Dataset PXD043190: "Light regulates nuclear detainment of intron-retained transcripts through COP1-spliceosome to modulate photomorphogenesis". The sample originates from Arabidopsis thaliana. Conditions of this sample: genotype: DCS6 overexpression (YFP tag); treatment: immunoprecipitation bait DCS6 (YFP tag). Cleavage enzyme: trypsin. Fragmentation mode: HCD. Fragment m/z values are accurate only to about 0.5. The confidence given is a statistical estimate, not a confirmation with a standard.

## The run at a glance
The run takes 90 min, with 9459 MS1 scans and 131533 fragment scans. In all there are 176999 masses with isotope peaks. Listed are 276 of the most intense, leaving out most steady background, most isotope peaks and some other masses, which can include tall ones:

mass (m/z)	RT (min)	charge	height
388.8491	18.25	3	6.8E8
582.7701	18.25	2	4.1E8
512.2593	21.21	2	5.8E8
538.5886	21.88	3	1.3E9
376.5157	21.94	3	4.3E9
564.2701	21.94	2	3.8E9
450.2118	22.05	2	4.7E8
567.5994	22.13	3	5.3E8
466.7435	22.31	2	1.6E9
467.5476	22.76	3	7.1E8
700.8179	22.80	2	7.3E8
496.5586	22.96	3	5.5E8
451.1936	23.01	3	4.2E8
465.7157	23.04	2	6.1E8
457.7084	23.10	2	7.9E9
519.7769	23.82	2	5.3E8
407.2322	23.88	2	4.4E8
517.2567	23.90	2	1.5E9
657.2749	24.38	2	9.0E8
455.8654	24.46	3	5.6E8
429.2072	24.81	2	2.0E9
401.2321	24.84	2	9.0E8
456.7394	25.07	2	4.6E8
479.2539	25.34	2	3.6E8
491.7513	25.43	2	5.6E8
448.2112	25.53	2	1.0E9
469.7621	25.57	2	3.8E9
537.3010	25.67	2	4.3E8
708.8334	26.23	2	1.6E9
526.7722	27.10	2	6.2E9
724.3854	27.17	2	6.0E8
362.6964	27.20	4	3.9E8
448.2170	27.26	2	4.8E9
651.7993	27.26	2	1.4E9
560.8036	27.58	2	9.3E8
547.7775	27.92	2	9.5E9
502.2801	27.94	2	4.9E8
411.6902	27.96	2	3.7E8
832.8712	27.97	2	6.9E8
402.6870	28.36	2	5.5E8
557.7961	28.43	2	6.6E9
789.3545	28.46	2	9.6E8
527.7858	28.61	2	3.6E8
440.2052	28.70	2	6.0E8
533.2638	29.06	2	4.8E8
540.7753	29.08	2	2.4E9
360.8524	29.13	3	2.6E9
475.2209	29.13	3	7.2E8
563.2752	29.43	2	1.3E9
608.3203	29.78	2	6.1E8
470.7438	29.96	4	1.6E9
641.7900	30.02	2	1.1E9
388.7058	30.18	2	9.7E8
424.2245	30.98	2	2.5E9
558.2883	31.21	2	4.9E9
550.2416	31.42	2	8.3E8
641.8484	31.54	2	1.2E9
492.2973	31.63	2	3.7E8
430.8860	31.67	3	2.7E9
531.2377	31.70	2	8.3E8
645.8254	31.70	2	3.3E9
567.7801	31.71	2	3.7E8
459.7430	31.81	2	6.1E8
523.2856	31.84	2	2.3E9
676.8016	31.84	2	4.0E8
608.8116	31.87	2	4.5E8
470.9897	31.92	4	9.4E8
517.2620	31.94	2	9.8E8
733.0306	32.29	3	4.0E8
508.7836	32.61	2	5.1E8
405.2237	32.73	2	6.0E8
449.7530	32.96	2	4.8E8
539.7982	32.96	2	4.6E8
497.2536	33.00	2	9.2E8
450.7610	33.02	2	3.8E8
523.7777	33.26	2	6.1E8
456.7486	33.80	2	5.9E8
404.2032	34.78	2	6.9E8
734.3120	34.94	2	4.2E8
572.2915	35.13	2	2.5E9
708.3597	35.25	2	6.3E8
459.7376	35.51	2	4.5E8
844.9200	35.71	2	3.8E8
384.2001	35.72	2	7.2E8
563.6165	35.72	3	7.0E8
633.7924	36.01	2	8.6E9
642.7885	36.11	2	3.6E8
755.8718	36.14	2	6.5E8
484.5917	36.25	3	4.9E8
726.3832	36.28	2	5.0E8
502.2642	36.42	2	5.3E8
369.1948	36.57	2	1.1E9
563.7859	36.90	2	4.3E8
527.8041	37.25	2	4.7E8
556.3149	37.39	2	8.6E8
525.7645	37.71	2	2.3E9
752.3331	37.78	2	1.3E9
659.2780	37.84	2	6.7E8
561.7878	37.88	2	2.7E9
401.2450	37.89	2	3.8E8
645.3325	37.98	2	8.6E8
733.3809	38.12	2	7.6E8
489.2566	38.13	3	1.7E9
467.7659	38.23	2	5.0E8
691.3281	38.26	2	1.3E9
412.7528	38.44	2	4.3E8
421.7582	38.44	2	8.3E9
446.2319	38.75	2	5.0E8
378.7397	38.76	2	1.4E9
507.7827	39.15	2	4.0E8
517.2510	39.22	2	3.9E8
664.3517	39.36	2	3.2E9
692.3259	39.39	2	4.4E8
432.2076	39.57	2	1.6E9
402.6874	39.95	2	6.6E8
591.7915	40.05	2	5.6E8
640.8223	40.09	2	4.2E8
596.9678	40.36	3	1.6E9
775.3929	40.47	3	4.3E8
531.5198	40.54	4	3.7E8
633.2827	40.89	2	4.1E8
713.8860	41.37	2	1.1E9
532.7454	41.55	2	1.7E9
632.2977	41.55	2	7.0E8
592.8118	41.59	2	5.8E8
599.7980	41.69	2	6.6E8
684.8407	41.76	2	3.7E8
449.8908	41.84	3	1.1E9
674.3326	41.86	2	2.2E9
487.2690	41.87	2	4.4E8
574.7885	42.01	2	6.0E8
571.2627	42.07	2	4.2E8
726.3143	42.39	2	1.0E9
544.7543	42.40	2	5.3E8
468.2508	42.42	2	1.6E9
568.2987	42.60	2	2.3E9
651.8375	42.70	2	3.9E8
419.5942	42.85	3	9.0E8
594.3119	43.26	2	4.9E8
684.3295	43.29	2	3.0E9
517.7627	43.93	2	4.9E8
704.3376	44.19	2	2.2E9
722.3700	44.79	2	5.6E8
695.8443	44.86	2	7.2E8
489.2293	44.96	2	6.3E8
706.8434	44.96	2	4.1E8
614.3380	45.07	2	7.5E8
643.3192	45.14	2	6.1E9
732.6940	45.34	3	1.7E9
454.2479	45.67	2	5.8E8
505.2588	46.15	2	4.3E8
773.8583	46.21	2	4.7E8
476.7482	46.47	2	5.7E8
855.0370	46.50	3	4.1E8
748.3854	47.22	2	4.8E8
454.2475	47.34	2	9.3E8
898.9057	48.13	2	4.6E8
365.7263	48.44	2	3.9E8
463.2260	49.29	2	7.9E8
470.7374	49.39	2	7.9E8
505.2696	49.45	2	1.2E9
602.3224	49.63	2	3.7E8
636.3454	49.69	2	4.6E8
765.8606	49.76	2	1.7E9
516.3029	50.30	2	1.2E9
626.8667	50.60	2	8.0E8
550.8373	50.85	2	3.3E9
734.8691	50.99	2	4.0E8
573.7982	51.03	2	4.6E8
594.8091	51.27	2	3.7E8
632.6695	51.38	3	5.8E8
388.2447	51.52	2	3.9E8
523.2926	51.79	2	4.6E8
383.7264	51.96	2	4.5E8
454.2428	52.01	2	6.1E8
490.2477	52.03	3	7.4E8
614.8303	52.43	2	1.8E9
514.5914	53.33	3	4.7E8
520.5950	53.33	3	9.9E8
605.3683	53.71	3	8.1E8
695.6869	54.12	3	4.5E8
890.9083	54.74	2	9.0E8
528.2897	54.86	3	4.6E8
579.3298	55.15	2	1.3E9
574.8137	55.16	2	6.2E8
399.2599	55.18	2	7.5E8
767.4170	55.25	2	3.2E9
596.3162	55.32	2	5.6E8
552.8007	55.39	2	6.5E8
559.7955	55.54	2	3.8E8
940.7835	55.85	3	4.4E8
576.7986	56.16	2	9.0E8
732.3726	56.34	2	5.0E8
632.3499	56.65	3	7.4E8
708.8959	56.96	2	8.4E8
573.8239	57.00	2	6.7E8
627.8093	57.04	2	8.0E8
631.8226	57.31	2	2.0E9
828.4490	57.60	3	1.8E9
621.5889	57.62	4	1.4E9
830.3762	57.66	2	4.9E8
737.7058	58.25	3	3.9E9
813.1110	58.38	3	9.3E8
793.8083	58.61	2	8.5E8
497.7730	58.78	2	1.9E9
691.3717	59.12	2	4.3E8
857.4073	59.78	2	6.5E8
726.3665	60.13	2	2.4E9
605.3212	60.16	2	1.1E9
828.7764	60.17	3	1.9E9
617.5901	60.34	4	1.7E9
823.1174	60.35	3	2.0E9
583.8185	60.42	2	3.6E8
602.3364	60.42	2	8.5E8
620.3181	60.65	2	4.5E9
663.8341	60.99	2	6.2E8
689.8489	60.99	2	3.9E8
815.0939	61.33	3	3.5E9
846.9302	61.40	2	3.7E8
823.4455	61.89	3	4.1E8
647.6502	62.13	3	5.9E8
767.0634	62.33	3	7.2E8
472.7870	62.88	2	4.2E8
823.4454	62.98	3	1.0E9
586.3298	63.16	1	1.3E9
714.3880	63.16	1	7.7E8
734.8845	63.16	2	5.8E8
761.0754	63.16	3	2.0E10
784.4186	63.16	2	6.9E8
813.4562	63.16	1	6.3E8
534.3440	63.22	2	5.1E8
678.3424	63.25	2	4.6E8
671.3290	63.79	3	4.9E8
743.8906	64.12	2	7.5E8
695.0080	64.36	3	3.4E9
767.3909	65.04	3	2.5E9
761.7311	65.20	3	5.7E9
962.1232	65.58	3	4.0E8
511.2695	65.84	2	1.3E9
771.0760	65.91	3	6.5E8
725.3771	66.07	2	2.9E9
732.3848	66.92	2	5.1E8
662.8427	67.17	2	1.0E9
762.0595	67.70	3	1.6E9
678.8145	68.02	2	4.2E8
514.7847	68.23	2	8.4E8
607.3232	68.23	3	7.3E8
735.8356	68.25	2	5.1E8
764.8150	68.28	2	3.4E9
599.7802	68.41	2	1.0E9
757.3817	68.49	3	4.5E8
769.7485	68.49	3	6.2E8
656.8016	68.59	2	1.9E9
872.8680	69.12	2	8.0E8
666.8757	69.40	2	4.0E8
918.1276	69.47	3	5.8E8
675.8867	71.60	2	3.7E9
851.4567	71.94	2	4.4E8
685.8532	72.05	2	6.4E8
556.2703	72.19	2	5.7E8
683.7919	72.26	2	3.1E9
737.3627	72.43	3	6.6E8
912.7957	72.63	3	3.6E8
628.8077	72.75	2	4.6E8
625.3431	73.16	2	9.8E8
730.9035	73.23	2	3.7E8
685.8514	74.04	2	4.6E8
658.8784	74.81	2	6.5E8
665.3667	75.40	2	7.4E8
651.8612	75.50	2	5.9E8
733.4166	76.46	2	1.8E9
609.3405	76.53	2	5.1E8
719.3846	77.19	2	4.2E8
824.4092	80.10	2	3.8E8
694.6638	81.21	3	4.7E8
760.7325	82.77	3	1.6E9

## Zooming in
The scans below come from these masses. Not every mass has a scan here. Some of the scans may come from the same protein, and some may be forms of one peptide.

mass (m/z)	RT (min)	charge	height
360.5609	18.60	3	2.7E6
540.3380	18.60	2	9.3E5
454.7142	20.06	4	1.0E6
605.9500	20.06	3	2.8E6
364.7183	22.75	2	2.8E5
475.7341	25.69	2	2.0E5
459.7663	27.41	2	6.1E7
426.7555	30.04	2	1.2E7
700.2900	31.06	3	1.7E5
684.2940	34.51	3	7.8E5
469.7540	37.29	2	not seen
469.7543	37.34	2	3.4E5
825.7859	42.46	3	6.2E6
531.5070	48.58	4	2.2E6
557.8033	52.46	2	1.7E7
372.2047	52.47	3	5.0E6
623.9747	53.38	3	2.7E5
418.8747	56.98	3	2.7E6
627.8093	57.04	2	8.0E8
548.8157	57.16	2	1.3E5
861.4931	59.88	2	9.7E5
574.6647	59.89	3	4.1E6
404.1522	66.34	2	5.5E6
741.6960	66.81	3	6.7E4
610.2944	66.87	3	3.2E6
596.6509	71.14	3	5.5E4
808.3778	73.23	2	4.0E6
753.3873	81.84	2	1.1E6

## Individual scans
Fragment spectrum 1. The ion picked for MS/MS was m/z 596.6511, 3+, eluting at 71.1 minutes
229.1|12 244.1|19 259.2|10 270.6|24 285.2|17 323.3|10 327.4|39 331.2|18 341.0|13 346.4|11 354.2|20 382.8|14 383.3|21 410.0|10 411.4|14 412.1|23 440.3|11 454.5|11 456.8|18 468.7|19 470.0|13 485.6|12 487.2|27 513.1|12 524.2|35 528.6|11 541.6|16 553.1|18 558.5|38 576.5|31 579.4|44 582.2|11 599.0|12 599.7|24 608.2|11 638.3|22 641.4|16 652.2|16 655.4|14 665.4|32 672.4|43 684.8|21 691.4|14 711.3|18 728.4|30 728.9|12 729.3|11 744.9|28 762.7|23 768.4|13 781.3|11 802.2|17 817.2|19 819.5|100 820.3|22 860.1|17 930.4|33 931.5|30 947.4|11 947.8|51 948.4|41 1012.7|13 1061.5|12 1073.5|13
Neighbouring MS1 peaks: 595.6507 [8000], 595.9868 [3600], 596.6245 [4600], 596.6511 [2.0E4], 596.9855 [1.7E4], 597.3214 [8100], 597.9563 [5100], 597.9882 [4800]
Best hit: SNGLLNEIQFNNLVGR
Reliability: very high
From: Tetratricopeptide repeat (TPR)-like superfamily protein (TRAPPC12, O65669)
Peak assignments: {"259.2": "b3", "331.2": "y3", "354.2": "b4-H2O", "485.6": "b9 2+ or b5", "558.5": "y5", "655.4": "y6-NH3", "672.4": "y6", "711.3": "b7-NH3", "728.4": "b7", "819.5": "y7", "820.3": "y7 isotope", "947.4": "y8"}

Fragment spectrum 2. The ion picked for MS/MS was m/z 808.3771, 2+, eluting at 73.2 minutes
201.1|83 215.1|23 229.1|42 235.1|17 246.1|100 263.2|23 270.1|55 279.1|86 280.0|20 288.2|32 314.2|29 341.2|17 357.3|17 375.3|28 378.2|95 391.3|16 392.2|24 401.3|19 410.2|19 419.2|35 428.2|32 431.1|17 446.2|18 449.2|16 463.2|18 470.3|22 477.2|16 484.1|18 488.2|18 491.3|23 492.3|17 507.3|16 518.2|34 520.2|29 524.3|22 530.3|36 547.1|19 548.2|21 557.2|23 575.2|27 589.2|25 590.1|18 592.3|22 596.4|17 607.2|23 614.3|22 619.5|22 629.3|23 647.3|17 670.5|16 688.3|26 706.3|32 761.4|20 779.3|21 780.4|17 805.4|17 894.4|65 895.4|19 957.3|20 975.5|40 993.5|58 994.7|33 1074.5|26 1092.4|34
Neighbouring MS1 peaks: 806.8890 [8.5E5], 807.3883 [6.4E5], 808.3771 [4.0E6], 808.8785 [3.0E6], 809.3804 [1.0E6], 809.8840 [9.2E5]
Best hit: SSLSAEGFDVVYDIN
Reliability: very high
From: Chloroplast stem-loop binding protein of 41 kDa b, chloroplastic (CSP41B, Q9SA52)
Peak assignments: {"246.1": "y2", "270.1": "b3-H2O", "288.2": "b3", "357.3": "b4-H2O", "375.3": "b4", "428.2": "b5-H2O", "446.2": "b5", "507.3": "y4-NH3", "524.3": "y4", "557.2": "b6-H2O", "575.2": "b6", "614.3": "b7-H2O", "761.4": "b8-H2O", "779.3": "b8", "894.4": "b9", "895.4": "b9 isotope", "975.5": "b10-H2O", "993.5": "b10", "1074.5": "b11-H2O", "1092.4": "b11"}

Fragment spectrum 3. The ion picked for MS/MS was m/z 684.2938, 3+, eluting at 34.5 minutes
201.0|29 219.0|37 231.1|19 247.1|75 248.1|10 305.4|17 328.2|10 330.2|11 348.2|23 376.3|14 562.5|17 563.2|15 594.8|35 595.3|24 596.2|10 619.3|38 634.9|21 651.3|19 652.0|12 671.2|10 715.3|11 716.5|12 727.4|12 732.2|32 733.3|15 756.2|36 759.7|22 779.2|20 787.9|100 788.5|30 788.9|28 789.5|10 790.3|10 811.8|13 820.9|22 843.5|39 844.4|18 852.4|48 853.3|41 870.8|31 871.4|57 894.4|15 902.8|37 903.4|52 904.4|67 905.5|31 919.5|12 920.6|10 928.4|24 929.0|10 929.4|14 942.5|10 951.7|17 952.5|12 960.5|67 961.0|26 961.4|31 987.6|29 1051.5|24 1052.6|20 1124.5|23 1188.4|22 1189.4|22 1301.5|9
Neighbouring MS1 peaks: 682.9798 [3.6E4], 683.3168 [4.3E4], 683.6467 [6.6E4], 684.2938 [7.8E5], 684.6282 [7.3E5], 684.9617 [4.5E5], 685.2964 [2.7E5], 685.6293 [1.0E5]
Best hit: MDTEGSEIHM[Oxidation]GDLGGEASAK
Reliability: very high
From: Plastidial pyruvate kinase 1, chloroplastic (PKP1, Q9LIK0)
Peak assignments: {"219.0": "a2", "247.1": "b2", "305.4": "y3", "348.2": "b3", "376.3": "y4", "594.8": "y12 2+", "619.3": "y7", "651.3": "y13 2+ or b12-H2O 2+", "715.3": "y8-NH3", "732.2": "y8", "733.3": "y8 isotope", "759.7": "y15 2+", "787.9": "y16 2+", "852.4": "y17 2+", "902.8": "y18 2+", "904.4": "y10", "905.5": "y10 isotope", "960.5": "y19 2+", "1051.5": "y11", "1052.6": "y11 isotope", "1188.4": "y12", "1301.5": "y13"}

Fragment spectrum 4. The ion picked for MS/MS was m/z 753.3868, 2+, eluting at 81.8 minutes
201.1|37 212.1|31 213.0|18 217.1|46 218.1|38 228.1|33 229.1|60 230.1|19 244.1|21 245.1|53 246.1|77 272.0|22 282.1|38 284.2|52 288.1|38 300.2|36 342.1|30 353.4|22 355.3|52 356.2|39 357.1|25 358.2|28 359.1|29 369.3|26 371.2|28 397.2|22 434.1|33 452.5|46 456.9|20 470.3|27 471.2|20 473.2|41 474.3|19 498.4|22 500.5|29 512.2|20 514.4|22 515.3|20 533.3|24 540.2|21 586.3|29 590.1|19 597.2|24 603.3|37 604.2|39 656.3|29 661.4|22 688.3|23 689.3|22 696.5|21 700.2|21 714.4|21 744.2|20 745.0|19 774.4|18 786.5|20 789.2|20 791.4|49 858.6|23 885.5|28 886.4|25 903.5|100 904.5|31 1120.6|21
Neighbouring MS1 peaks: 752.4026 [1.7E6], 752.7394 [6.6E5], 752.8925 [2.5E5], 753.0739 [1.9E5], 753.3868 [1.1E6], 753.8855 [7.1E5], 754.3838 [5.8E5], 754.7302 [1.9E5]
Best hit: LSVAVDM[Oxidation]GNPFLNL
Reliability: very high
From: Outer envelope pore protein 16-1, chloroplastic (OEP161, Q9ZV24)
Peak assignments: {"201.1": "b2", "228.1": "y2-H2O", "246.1": "y2", "282.1": "b3-H2O", "300.2": "b3", "359.1": "y3", "371.2": "b4", "470.3": "b5", "586.3": "y5-NH3", "603.3": "y5", "774.4": "y7", "903.5": "b9", "904.5": "b9 isotope"}

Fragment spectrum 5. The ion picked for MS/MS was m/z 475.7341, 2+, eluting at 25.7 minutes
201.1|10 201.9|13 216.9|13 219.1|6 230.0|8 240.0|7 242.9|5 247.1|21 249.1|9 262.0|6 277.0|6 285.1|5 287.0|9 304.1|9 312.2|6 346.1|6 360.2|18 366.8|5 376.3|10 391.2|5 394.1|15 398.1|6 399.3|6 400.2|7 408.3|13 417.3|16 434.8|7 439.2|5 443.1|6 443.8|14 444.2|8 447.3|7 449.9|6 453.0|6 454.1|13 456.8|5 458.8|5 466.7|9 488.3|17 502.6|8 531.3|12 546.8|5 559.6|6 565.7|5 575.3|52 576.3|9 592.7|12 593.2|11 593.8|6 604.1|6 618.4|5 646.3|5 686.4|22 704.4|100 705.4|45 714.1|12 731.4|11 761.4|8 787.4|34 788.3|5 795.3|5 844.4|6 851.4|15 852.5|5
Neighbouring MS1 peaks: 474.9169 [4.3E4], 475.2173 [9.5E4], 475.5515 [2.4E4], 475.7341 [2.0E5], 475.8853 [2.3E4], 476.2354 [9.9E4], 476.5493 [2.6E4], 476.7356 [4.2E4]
Best hit: VM[Oxidation]ESALER
Reliability: very high
From: Tetratricopeptide repeat (TPR)-like superfamily protein (TRAPPC12, O65669)
Peak assignments: {"219.1": "a2", "247.1": "b2", "304.1": "y2", "376.3": "b3", "399.3": "y3-H2O", "400.2": "y3-NH3", "417.3": "y3", "466.7": "parent-H2O 2+", "488.3": "y4", "575.3": "y5", "576.3": "y5 isotope", "686.4": "y6-H2O", "704.4": "y6", "705.4": "y6 isotope", "851.4": "y7", "852.5": "y7 isotope"}

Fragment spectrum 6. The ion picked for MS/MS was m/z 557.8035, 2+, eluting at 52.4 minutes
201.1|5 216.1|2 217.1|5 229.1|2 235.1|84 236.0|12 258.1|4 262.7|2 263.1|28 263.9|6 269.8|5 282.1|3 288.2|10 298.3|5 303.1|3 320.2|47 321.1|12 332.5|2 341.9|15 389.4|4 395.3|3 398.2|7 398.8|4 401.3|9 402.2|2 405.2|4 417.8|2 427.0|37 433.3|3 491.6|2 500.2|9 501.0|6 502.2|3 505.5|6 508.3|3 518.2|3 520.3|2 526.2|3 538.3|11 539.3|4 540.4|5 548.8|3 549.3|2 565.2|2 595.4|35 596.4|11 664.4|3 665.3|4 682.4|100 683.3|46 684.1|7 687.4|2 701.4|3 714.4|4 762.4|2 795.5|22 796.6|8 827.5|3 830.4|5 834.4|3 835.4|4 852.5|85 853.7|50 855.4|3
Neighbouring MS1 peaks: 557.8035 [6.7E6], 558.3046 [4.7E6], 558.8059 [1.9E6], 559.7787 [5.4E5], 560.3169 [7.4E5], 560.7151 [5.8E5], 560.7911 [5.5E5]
Best hit: DFGLSGHILR
Reliability: very high
From: Small ribosomal subunit protein uS14c (rps14, P56804)
Peak assignments: {"235.1": "a2", "263.1": "b2", "288.2": "y2", "320.2": "b3", "341.9": "y6 2+", "401.3": "y3", "402.2": "y3 isotope", "405.2": "a4", "427.0": "y8 2+", "433.3": "b4", "500.2": "y9 2+", "538.3": "y4", "539.3": "y4 isotope", "595.4": "y5", "596.4": "y5 isotope", "664.4": "y6-H2O", "665.3": "y6-NH3", "682.4": "y6", "683.3": "y6 isotope", "714.4": "b7", "795.5": "y7", "796.6": "y7 isotope", "827.5": "b8", "834.4": "y8-H2O", "835.4": "y8-NH3", "852.5": "y8", "853.7": "y8 isotope"}

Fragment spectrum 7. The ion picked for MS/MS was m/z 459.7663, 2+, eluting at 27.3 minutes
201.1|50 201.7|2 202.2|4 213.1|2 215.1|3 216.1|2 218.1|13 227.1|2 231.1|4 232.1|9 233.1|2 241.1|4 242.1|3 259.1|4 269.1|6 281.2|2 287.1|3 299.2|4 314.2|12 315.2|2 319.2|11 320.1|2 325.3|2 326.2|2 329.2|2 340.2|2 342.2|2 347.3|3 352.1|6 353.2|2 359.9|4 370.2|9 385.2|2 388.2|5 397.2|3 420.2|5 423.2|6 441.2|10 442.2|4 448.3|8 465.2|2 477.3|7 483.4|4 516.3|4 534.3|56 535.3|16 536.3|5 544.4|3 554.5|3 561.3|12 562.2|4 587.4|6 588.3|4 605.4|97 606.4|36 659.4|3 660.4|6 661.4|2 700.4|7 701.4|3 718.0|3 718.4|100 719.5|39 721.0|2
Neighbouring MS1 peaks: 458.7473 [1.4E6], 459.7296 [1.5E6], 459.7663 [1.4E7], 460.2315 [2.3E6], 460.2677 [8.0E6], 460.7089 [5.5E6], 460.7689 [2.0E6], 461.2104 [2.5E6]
Best hit: SIIAGGTTAK
Reliability: very high
From: Protein HHL1, chloroplastic (HHL1, Q8LDL0)
Peak assignments: {"201.1": "b2", "218.1": "y2", "314.2": "b3", "319.2": "y3", "385.2": "b4", "420.2": "y4", "477.3": "y5", "534.3": "y6", "535.3": "y6 isotope", "587.4": "y7-H2O", "605.4": "y7", "606.4": "y7 isotope", "700.4": "y8-H2O", "718.4": "y8", "719.5": "y8 isotope"}

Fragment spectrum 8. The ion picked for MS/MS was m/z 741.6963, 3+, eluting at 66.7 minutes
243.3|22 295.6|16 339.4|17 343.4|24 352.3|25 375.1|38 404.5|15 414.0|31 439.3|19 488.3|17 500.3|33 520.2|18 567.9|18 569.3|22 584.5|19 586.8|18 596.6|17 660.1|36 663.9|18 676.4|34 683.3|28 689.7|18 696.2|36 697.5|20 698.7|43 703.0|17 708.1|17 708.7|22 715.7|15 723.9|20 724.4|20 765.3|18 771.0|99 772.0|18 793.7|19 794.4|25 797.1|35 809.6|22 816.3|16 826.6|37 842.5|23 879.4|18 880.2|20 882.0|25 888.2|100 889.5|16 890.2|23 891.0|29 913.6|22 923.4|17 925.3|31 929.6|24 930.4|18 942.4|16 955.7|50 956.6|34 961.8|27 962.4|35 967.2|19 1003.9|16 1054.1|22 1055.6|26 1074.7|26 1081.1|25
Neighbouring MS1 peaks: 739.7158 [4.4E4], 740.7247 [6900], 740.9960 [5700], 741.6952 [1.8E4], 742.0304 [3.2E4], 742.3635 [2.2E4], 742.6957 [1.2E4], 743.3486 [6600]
Best hit: EATM[Oxidation]SFFSDHVEQPLLSIR
Reliability: very high
From: Protein DGS1, mitochondrial (DGS1, Q8GUK1)
Peak assignments: {"375.1": "y3", "414.0": "y7 2+", "488.3": "y4", "584.5": "y5-NH3", "596.6": "y10 2+", "683.3": "b6", "697.5": "y12 2+", "698.7": "y6", "771.0": "y13 2+", "826.6": "y7", "888.2": "y15 2+", "925.3": "b16 2+", "955.7": "y8", "956.6": "y8 isotope", "961.8": "y16 2+"}

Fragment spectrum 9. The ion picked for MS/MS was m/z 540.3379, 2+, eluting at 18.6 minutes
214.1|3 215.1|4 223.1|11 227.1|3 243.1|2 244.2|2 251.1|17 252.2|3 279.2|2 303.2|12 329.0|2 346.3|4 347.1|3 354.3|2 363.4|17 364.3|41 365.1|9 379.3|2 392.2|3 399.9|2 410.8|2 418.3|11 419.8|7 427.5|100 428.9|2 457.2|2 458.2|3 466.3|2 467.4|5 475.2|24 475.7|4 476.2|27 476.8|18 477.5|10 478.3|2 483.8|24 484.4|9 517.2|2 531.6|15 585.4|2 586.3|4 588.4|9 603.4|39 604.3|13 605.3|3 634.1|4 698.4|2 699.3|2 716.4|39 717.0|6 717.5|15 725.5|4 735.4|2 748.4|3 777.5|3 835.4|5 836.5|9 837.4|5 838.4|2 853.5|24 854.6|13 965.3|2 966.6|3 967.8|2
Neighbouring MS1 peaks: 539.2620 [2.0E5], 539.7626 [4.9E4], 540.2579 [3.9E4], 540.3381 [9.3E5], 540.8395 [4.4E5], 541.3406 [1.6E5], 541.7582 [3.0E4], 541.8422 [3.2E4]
Best hit: ILHLKGDRK
Reliability: very high
From: Chloroplast stem-loop binding protein of 41 kDa b, chloroplastic (CSP41B, Q9SA52)
Peak assignments: {"227.1": "b2", "303.2": "y2", "346.3": "b3-H2O", "364.3": "b3", "365.1": "b3 isotope", "418.3": "y3", "427.5": "y7 2+", "457.2": "y4-H2O", "475.2": "y4", "483.8": "y8 2+", "531.6": "parent-H2O 2+", "586.3": "y5-NH3", "588.4": "b5-NH3", "603.4": "y5", "604.3": "y5 isotope", "698.4": "y6-H2O", "699.3": "y6-NH3", "716.4": "y6", "777.5": "b7", "835.4": "y7-H2O", "836.5": "y7-NH3", "837.4": "y7-NH3 isotope", "853.5": "y7", "854.6": "y7 isotope", "966.6": "y8"}

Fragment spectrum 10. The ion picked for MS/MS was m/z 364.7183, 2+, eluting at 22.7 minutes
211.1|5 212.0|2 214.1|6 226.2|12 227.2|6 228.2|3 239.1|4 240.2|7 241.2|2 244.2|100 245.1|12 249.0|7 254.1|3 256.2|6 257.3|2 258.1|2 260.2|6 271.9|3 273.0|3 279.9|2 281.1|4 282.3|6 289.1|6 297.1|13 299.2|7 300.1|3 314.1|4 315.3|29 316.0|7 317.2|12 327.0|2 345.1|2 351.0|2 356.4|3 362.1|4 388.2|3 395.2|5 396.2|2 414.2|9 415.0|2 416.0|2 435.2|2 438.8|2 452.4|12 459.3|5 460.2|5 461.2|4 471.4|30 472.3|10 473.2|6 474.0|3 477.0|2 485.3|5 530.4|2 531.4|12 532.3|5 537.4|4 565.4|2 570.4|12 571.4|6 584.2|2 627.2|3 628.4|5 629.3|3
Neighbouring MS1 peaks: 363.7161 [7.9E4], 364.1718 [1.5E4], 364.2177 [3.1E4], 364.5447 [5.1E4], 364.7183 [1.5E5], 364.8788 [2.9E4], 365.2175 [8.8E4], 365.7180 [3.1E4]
Best hit: KDAPGLK
Reliability: low
Peak assignments: {"226.2": "b2-H2O", "244.2": "b2", "260.2": "y2", "297.1": "b3-H2O", "315.3": "b3", "317.2": "y3", "395.2": "b4-NH3", "414.2": "y4", "415.0": "y4 isotope", "485.3": "y5"}

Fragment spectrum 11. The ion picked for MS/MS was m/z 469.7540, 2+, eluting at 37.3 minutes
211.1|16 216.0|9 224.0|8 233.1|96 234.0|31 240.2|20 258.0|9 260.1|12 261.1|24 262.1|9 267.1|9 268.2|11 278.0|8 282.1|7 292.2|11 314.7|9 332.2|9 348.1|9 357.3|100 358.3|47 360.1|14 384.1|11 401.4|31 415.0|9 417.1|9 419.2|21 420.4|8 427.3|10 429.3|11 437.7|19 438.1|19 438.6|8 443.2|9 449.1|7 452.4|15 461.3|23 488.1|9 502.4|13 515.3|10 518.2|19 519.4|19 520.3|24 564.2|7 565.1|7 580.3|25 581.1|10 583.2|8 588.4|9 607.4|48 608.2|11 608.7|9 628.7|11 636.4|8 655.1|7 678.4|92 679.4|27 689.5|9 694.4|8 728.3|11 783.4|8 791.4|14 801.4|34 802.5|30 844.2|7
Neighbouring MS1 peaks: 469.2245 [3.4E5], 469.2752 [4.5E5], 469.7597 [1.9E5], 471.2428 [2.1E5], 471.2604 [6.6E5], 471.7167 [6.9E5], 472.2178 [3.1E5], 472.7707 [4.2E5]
Best hit: M[Oxidation]LASYPIK
Reliability: very high
From: At1g09850 (XBCP3, Q0WVJ5)
Peak assignments: {"233.1": "a2", "260.1": "y2", "261.1": "b2", "332.2": "b3", "357.3": "y3", "419.2": "b4", "420.4": "b4 isotope", "520.3": "y4", "564.2": "b5-H2O", "607.4": "y5", "608.2": "y5 isotope", "678.4": "y6", "791.4": "y7"}

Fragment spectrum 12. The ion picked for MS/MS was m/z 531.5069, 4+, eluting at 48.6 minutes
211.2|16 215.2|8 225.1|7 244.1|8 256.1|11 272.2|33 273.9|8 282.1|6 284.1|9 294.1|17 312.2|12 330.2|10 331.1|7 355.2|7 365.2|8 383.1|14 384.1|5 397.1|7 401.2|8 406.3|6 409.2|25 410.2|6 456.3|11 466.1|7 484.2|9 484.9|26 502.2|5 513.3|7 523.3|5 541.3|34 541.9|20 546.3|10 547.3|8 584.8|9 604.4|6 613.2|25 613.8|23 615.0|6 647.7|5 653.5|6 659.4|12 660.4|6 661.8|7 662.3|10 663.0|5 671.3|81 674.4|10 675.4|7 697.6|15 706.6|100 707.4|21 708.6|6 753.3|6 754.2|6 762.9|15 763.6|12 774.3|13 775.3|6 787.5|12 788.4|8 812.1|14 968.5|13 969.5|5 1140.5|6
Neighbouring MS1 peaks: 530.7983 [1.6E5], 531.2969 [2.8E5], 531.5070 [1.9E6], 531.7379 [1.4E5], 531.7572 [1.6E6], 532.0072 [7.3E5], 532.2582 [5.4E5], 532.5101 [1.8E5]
Best hit: DASLALPDSVEGYNSRM[Oxidation]GKP
Reliability: moderate
From: Protein HUA2-LIKE 1 (HULK1, Q9LEY4), if the peptide is right
Peak assignments: {"244.1": "y2", "256.1": "b3-H2O", "273.9": "b3", "284.1": "y3-NH3", "484.9": "y8 2+ or b10 2+", "513.3": "y9 2+", "604.4": "y5", "671.3": "y12 2+", "674.4": "y6-NH3", "787.5": "y7-H2O", "788.4": "y7-H2O isotope", "968.5": "y8"}

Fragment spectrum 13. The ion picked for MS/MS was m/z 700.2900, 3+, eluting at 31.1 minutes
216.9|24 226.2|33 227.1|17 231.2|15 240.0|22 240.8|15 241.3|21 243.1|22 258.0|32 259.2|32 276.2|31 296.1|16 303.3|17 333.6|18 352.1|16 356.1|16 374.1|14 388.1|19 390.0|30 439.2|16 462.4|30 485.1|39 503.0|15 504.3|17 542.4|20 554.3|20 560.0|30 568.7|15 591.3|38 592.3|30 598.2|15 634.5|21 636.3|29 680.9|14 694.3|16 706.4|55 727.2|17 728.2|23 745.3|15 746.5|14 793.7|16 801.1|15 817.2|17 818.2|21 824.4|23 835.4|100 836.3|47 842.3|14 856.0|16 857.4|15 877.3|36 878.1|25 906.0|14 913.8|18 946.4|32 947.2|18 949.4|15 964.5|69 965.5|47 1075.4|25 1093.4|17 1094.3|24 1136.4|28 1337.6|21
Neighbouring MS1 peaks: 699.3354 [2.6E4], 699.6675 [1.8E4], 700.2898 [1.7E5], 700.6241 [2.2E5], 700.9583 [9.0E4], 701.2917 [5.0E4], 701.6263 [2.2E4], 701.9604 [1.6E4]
Best hit: NKNFEEDEEEEDESVEK
Reliability: very high
From: Probable metal-nicotianamine transporter YSL5 (YSL5, Q9LUN2)
Peak assignments: {"243.1": "b2", "276.2": "y2", "439.2": "b7 2+", "462.4": "y4", "504.3": "b4", "568.7": "b9 2+", "591.3": "y5", "694.3": "parent-H2O 3+", "706.4": "y6", "745.3": "b6-NH3", "835.4": "y7", "836.3": "y7 isotope", "877.3": "b7", "878.1": "b7 isotope", "964.5": "y8", "965.5": "y8 isotope", "1093.4": "y9", "1337.6": "y11"}

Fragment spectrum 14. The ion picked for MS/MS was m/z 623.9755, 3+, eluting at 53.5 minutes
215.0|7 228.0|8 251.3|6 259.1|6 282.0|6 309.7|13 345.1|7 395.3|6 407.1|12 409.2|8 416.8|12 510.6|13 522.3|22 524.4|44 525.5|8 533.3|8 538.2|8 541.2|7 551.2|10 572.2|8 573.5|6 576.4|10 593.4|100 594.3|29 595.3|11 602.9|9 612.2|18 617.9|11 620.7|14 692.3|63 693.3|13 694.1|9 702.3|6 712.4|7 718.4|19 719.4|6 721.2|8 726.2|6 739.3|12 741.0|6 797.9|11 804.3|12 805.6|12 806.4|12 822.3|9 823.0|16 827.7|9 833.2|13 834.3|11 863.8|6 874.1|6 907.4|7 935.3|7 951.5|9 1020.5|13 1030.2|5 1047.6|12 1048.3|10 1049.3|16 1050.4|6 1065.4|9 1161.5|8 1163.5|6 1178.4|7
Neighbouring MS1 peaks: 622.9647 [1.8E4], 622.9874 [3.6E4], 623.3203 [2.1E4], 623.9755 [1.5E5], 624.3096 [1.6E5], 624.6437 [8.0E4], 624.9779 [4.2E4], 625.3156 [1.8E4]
Best hit: QVVDHGVDTNLVADMTR
Reliability: very high
From: Naringenin,2-oxoglutarate 3-dioxygenase (F3H, Q9S818)
Peak assignments: {"259.1": "y2-NH3", "407.1": "y3", "416.8": "b8-H2O 2+", "522.3": "y4", "524.4": "b10-H2O 2+", "533.3": "b10 2+", "593.4": "y5", "594.3": "y5 isotope", "617.9": "y11 2+", "692.3": "y6", "693.3": "y6 isotope", "718.4": "b7-NH3", "719.4": "b7-NH3 isotope", "797.9": "b15 2+", "805.6": "y7", "822.3": "y15 2+", "951.5": "b9", "1020.5": "y9", "1065.4": "b10"}

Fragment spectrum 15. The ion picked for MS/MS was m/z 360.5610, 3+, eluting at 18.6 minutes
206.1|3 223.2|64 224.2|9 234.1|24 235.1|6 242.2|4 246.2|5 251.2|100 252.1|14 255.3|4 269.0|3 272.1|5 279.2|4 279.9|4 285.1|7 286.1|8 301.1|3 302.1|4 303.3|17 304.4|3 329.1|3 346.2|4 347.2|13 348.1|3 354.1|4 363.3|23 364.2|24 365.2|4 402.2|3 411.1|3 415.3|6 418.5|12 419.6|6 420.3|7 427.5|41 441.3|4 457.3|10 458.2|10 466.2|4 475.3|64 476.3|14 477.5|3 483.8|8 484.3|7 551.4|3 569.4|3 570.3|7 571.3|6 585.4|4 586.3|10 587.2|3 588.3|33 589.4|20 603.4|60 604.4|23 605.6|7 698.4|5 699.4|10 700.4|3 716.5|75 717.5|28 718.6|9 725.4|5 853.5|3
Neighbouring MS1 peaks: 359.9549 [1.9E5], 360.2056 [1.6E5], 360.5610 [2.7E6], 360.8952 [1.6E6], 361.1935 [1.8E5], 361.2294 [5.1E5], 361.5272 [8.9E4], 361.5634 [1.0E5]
The same neutral mass as scan 9, at another charge and at about the same time. Recurring here: that scan's b3, y2, y4, y5, y6, y7, y7 2+ and y8 2+.
Best hit: ILHLKGDRK
Reliability: very high
From: Chloroplast stem-loop binding protein of 41 kDa b, chloroplastic (CSP41B, Q9SA52)
Peak assignments: {"303.3": "y2", "364.2": "b3", "365.2": "b3 isotope", "427.5": "y7 2+", "457.3": "y4-H2O", "458.2": "y4-NH3 or b8-H2O 2+", "475.3": "y4", "476.3": "y4 isotope", "483.8": "y8 2+", "585.4": "y5-H2O", "603.4": "y5", "604.4": "y5 isotope", "699.4": "y6-NH3", "700.4": "y6-NH3 isotope", "716.5": "y6", "717.5": "y6 isotope", "853.5": "y7"}

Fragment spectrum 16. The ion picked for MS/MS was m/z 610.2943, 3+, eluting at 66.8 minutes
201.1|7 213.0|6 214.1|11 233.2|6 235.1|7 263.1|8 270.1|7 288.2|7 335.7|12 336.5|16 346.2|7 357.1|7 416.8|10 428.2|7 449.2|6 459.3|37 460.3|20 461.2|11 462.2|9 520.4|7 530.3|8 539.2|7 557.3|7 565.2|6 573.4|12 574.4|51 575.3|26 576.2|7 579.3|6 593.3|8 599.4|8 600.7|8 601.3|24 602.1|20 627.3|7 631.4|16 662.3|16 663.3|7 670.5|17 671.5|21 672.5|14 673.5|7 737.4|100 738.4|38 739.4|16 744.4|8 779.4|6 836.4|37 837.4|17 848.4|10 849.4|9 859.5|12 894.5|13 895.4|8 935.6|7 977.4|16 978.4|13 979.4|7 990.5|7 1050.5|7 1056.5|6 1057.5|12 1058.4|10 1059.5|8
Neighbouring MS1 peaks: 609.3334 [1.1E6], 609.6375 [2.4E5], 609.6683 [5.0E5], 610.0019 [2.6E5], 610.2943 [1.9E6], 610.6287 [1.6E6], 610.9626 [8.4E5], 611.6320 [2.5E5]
Compared with scan 2, this peptide measures about 213.12 Da heavier. The peaks in common include that scan's b3, b8 and b9. Moved by the same mass: scan 2's y2 to 459.3 (y4 here), y4 to 737.4 (y6 here).
Best hit: SSLSAEGFDVVYDINGR
Reliability: very high
From: Chloroplast stem-loop binding protein of 41 kDa b, chloroplastic (CSP41B, Q9SA52)
Peak assignments: {"214.1": "y2-H2O", "288.2": "b3", "346.2": "y3", "428.2": "b5-H2O", "459.3": "y4", "574.4": "y5", "599.4": "y10 2+", "737.4": "y6", "738.4": "y6 isotope", "779.4": "b8", "836.4": "y7", "837.4": "y7 isotope", "894.5": "b9", "895.4": "b9 isotope", "935.6": "y8", "1050.5": "y9"}

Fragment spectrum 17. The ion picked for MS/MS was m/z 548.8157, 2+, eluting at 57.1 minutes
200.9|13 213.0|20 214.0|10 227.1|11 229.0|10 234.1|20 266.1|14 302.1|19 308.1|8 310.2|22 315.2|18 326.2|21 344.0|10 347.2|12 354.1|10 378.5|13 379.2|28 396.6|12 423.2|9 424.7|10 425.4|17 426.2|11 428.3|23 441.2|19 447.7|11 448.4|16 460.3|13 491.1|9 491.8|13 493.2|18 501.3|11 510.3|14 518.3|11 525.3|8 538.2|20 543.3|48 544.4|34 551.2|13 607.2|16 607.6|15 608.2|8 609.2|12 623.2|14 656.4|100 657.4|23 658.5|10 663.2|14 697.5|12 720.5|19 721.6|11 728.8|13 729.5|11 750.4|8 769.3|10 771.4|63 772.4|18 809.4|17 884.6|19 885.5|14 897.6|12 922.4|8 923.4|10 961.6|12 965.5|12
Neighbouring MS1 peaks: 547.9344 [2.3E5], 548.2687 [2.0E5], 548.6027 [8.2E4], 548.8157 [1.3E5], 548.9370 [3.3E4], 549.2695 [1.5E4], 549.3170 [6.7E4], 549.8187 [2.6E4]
Best hit: DPLDPVLISK
Reliability: very high
From: Tetratricopeptide repeat (TPR)-like superfamily protein (TRAPPC12, O65669)
Peak assignments: {"213.0": "b2", "234.1": "y2", "326.2": "b3", "347.2": "y3", "423.2": "b4-H2O", "441.2": "b4", "460.3": "y4", "538.2": "b5", "656.4": "y6", "657.4": "y6 isotope", "750.4": "b7", "771.4": "y7", "772.4": "y7 isotope", "884.6": "y8", "885.5": "y8 isotope"}

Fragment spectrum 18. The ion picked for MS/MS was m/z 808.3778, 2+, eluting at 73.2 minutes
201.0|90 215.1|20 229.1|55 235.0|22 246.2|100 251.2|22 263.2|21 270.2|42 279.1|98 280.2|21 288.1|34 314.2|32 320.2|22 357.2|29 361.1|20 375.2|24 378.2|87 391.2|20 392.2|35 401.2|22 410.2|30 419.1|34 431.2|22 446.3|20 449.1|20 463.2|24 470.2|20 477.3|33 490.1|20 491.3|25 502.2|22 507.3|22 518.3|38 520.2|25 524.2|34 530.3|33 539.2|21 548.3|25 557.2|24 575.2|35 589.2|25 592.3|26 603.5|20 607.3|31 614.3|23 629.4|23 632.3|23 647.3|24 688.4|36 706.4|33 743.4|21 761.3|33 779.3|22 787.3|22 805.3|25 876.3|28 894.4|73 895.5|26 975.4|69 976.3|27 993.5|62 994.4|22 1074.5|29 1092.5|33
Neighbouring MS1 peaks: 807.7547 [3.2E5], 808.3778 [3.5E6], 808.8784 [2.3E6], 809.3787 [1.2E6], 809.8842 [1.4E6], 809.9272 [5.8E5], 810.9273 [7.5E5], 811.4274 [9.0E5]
The same precursor as scan 2 and at about the same time. The peaks in common include scan 2's b5, b6, b8, b9, b10, b11, y2 and y4.
Best hit: SSLSAEGFDVVYDIN
Reliability: very high
From: Chloroplast stem-loop binding protein of 41 kDa b, chloroplastic (CSP41B, Q9SA52)
Peak assignments: {"246.2": "y2", "270.2": "b3-H2O", "288.1": "b3", "357.2": "b4-H2O", "361.1": "y3", "375.2": "b4", "446.3": "b5", "524.2": "y4", "557.2": "b6-H2O", "575.2": "b6", "614.3": "b7-H2O", "632.3": "b7", "761.3": "b8-H2O", "779.3": "b8", "876.3": "b9-H2O", "894.4": "b9", "895.5": "b9 isotope", "975.4": "b10-H2O", "976.3": "b10-H2O isotope", "993.5": "b10", "994.4": "b10 isotope", "1074.5": "b11-H2O", "1092.5": "b11"}

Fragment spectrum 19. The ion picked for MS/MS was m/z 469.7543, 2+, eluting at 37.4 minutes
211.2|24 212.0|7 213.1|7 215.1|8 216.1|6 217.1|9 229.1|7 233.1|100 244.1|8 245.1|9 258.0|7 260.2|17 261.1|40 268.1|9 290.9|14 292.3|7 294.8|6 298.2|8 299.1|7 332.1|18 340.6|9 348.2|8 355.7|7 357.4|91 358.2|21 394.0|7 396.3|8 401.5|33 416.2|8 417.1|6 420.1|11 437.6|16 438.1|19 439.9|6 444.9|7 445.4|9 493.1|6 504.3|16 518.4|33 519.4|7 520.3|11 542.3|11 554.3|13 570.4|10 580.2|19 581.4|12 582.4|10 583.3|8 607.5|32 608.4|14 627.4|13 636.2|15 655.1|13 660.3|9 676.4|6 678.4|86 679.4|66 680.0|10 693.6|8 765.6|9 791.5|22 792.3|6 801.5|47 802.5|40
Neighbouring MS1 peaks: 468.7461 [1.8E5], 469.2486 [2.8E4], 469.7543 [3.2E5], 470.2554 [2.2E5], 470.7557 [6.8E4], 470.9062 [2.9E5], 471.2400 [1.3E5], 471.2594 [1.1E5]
Same precursor as scan 11 and at about the same time. The peaks in common include scan 11's b2, b3, y2, y3, y4, y5, y6 and y7.
Best hit: M[Oxidation]LASYPIK
Reliability: very high
From: At1g09850 (XBCP3, Q0WVJ5)
Peak assignments: {"233.1": "a2", "260.2": "y2", "261.1": "b2", "332.1": "b3", "357.4": "y3", "358.2": "y3 isotope", "396.3": "y7 2+", "520.3": "y4", "554.3": "a5", "607.5": "y5", "608.4": "y5 isotope", "678.4": "y6", "791.5": "y7"}

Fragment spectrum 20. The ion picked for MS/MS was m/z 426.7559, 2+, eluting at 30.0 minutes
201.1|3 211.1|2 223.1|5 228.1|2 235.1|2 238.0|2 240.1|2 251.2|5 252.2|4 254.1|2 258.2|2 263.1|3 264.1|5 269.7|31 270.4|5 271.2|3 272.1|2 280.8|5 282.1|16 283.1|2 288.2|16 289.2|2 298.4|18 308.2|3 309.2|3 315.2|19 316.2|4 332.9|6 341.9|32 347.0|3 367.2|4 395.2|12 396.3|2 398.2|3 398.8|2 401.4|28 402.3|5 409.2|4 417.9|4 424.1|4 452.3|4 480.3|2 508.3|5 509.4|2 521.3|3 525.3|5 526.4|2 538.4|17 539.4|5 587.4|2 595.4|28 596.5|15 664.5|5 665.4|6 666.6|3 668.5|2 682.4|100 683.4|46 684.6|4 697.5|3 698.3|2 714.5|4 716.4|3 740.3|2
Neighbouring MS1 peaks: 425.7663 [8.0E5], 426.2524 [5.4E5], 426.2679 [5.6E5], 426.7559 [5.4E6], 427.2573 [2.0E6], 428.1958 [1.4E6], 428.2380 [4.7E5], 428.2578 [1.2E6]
Relative to scan 6, the neutral mass is about 262.10 Da lighter. The peaks in common include that scan's y2, y3, y4, y5, y6 and y6 2+. Shifted by that mass: scan 6's b7 to 452.3 (b5 here).
Best hit: GLSGHILR
Reliability: very high
From: Small ribosomal subunit protein uS14c (rps14, P56804)
Peak assignments: {"240.1": "b3-H2O", "258.2": "b3", "269.7": "y4 2+", "288.2": "y2", "298.4": "y5 2+", "315.2": "b4", "341.9": "y6 2+", "401.4": "y3", "402.3": "y3 isotope", "452.3": "b5", "521.3": "y4-NH3", "538.4": "y4", "539.4": "y4 isotope", "595.4": "y5", "664.5": "y6-H2O", "665.4": "y6-NH3", "666.6": "y6-NH3 isotope", "682.4": "y6", "683.4": "y6 isotope"}

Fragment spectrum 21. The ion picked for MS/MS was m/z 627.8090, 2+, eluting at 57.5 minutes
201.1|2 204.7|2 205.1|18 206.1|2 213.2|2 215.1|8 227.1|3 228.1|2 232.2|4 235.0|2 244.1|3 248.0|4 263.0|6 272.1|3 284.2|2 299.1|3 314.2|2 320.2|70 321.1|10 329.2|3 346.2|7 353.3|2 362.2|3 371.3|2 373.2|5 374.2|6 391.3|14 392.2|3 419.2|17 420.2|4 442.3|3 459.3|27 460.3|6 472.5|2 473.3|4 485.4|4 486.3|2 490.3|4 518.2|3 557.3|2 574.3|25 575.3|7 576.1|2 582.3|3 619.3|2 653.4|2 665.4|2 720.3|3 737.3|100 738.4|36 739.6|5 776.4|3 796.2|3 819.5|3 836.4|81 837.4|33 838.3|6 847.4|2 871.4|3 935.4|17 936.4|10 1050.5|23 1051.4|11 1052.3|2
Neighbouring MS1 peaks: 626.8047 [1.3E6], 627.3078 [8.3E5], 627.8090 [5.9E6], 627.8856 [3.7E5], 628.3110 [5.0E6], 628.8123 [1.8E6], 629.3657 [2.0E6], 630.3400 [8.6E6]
Against scan 16, this peptide measures about 574.26 Da lighter. Shared peaks include that scan's y3, y4, y5, y6, y7, y8 and y9. Shifted by that mass: that scan's b8 to 205.1 (b2 here), b9 to 320.2 (b3 here).
Best hit: GFDVVYDINGR
Reliability: very high
From: Chloroplast stem-loop binding protein of 41 kDa b, chloroplastic (CSP41B, Q9SA52)
Peak assignments: {"205.1": "b2", "215.1": "y2-NH3", "232.2": "y2", "320.2": "b3", "329.2": "y3-NH3", "346.2": "y3", "391.3": "a4", "419.2": "b4", "420.2": "b4 isotope", "442.3": "y4-NH3", "459.3": "y4", "460.3": "y4 isotope", "490.3": "a5", "518.2": "b5", "557.3": "y5-NH3", "574.3": "y5", "575.3": "y5 isotope", "720.3": "y6-NH3", "737.3": "y6", "738.4": "y6 isotope", "796.2": "b7", "819.5": "y7-NH3", "836.4": "y7", "837.4": "y7 isotope", "935.4": "y8", "936.4": "y8 isotope", "1050.5": "y9", "1051.4": "y9 isotope"}

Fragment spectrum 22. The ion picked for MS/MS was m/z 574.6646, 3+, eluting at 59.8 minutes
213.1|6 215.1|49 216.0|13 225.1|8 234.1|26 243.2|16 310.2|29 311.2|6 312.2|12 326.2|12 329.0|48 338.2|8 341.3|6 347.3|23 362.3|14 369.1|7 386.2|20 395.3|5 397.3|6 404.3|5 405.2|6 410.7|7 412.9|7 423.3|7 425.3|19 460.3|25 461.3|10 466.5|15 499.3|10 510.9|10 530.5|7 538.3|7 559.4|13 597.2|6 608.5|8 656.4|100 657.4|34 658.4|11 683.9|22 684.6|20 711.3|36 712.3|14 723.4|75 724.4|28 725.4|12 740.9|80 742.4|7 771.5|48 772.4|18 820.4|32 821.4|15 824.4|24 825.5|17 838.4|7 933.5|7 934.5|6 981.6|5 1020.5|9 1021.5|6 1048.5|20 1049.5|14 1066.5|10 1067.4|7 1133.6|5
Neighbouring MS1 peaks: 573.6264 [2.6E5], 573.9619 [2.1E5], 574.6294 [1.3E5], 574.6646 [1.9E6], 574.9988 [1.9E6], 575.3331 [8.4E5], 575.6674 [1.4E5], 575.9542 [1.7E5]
Relative to scan 17, this peptide measures about 625.36 Da heavier. The peaks in common include scan 17's y2, y3, y4, y6 and y7. Moved by the same mass: that scan's b2 to 838.4 (b7 here), b4 to 1066.5 (b9 here).
Best hit: ELINRDPLDPVLISK
Reliability: very high
From: Tetratricopeptide repeat (TPR)-like superfamily protein (TRAPPC12, O65669)
Peak assignments: {"215.1": "a2", "225.1": "b2-H2O", "234.1": "y2", "243.2": "b2", "329.0": "y6 2+", "338.2": "b3-H2O", "347.3": "y3", "386.2": "y7 2+", "460.3": "y4", "461.3": "y4 isotope", "559.4": "y5", "656.4": "y6", "657.4": "y6 isotope", "683.9": "y12 2+", "723.4": "b6-H2O", "740.9": "y13 2+", "771.5": "y7", "772.4": "y7 isotope", "820.4": "b7-H2O", "821.4": "b7-H2O isotope", "838.4": "b7", "933.5": "b8-H2O", "981.6": "y9", "1048.5": "b9-H2O", "1049.5": "b9-H2O isotope", "1066.5": "b9", "1067.4": "b9 isotope"}

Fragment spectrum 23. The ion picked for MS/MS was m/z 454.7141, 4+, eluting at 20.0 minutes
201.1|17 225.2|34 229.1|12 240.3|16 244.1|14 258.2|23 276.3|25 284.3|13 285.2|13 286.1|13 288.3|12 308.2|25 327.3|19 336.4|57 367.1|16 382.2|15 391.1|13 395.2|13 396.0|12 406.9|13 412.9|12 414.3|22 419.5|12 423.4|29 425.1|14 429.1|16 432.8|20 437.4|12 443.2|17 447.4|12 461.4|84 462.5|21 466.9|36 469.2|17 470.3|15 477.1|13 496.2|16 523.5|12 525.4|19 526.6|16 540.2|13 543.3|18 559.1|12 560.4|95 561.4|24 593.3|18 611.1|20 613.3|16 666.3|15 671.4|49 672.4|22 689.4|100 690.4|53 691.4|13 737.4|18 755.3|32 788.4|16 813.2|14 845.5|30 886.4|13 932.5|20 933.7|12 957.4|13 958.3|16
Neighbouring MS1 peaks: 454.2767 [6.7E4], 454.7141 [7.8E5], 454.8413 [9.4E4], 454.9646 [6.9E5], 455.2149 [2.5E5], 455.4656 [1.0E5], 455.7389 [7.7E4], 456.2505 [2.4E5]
Best hit: AASHEDSGESGVEVGKEK
Reliability: very high
From: Protein FATTY ACID EXPORT 3, chloroplastic (FAX3, Q9ZVH7)
Peak assignments: {"258.2": "y2-H2O", "276.3": "y2", "367.1": "b4", "423.4": "y8 2+", "461.4": "y4", "462.5": "y4 isotope", "466.9": "y9 2+", "496.2": "b5", "560.4": "y5", "561.4": "y5 isotope", "611.1": "b6", "671.4": "y6-H2O", "689.4": "y6", "690.4": "y6 isotope", "755.3": "b8", "788.4": "y7", "845.5": "y8", "932.5": "y9", "933.7": "y9 isotope"}

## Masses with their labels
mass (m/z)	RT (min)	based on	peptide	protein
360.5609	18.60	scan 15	ILHLKGDRK	CSP41B
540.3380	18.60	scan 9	ILHLKGDRK	CSP41B
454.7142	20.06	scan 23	AASHEDSGESGVEVGKEK	FAX3
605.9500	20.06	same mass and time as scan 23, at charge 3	AASHEDSGESGVEVGKEK	FAX3
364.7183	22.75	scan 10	KDAPGLK (uncertain)	-
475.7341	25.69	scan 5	VM[Oxidation]ESALER	TRAPPC12
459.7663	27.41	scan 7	SIIAGGTTAK	HHL1
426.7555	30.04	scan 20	GLSGHILR	rps14
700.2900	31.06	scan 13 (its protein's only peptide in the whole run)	NKNFEEDEEEEDESVEK	YSL5 (rests on one peptide)
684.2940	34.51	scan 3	MDTEGSEIHM[Oxidation]GDLGGEASAK	PKP1
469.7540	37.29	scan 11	M[Oxidation]LASYPIK	XBCP3
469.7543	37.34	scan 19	M[Oxidation]LASYPIK	XBCP3
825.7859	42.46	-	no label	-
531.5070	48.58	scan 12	DASLALPDSVEGYNSRM[Oxidation]GKP (uncertain)	HULK1, if the peptide is right
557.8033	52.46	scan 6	DFGLSGHILR	rps14
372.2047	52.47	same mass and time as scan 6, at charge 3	DFGLSGHILR	rps14
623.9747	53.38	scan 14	QVVDHGVDTNLVADMTR	F3H
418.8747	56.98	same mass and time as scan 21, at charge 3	GFDVVYDINGR	CSP41B
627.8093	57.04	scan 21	GFDVVYDINGR	CSP41B
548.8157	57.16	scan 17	DPLDPVLISK	TRAPPC12
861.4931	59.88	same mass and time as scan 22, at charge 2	ELINRDPLDPVLISK	TRAPPC12
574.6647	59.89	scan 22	ELINRDPLDPVLISK	TRAPPC12
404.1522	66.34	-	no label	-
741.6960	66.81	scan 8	EATM[Oxidation]SFFSDHVEQPLLSIR	DGS1
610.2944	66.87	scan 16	SSLSAEGFDVVYDINGR	CSP41B
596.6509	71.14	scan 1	SNGLLNEIQFNNLVGR	TRAPPC12
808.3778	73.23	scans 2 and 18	SSLSAEGFDVVYDIN	CSP41B
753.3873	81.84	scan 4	LSVAVDM[Oxidation]GNPFLNL	OEP161

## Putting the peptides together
- Scans 1, 5, 17 and 22: 4 peptides of Tetratricopeptide repeat (TPR)-like superfamily protein (TRAPPC12, O65669). These scans cover residues 258-272, 302-317 and 369-376 of its 427 residues.
- Scans 2, 9, 15, 16, 18 and 21: 4 peptides of Chloroplast stem-loop binding protein of 41 kDa b, chloroplastic (CSP41B, Q9SA52). These scans cover residues 109-117 and 124-140 of its 378 residues.
- Scans 6 and 20: 2 peptides of Small ribosomal subunit protein uS14c (rps14, P56804). These scans cover residues 75-84 of its 100 residues.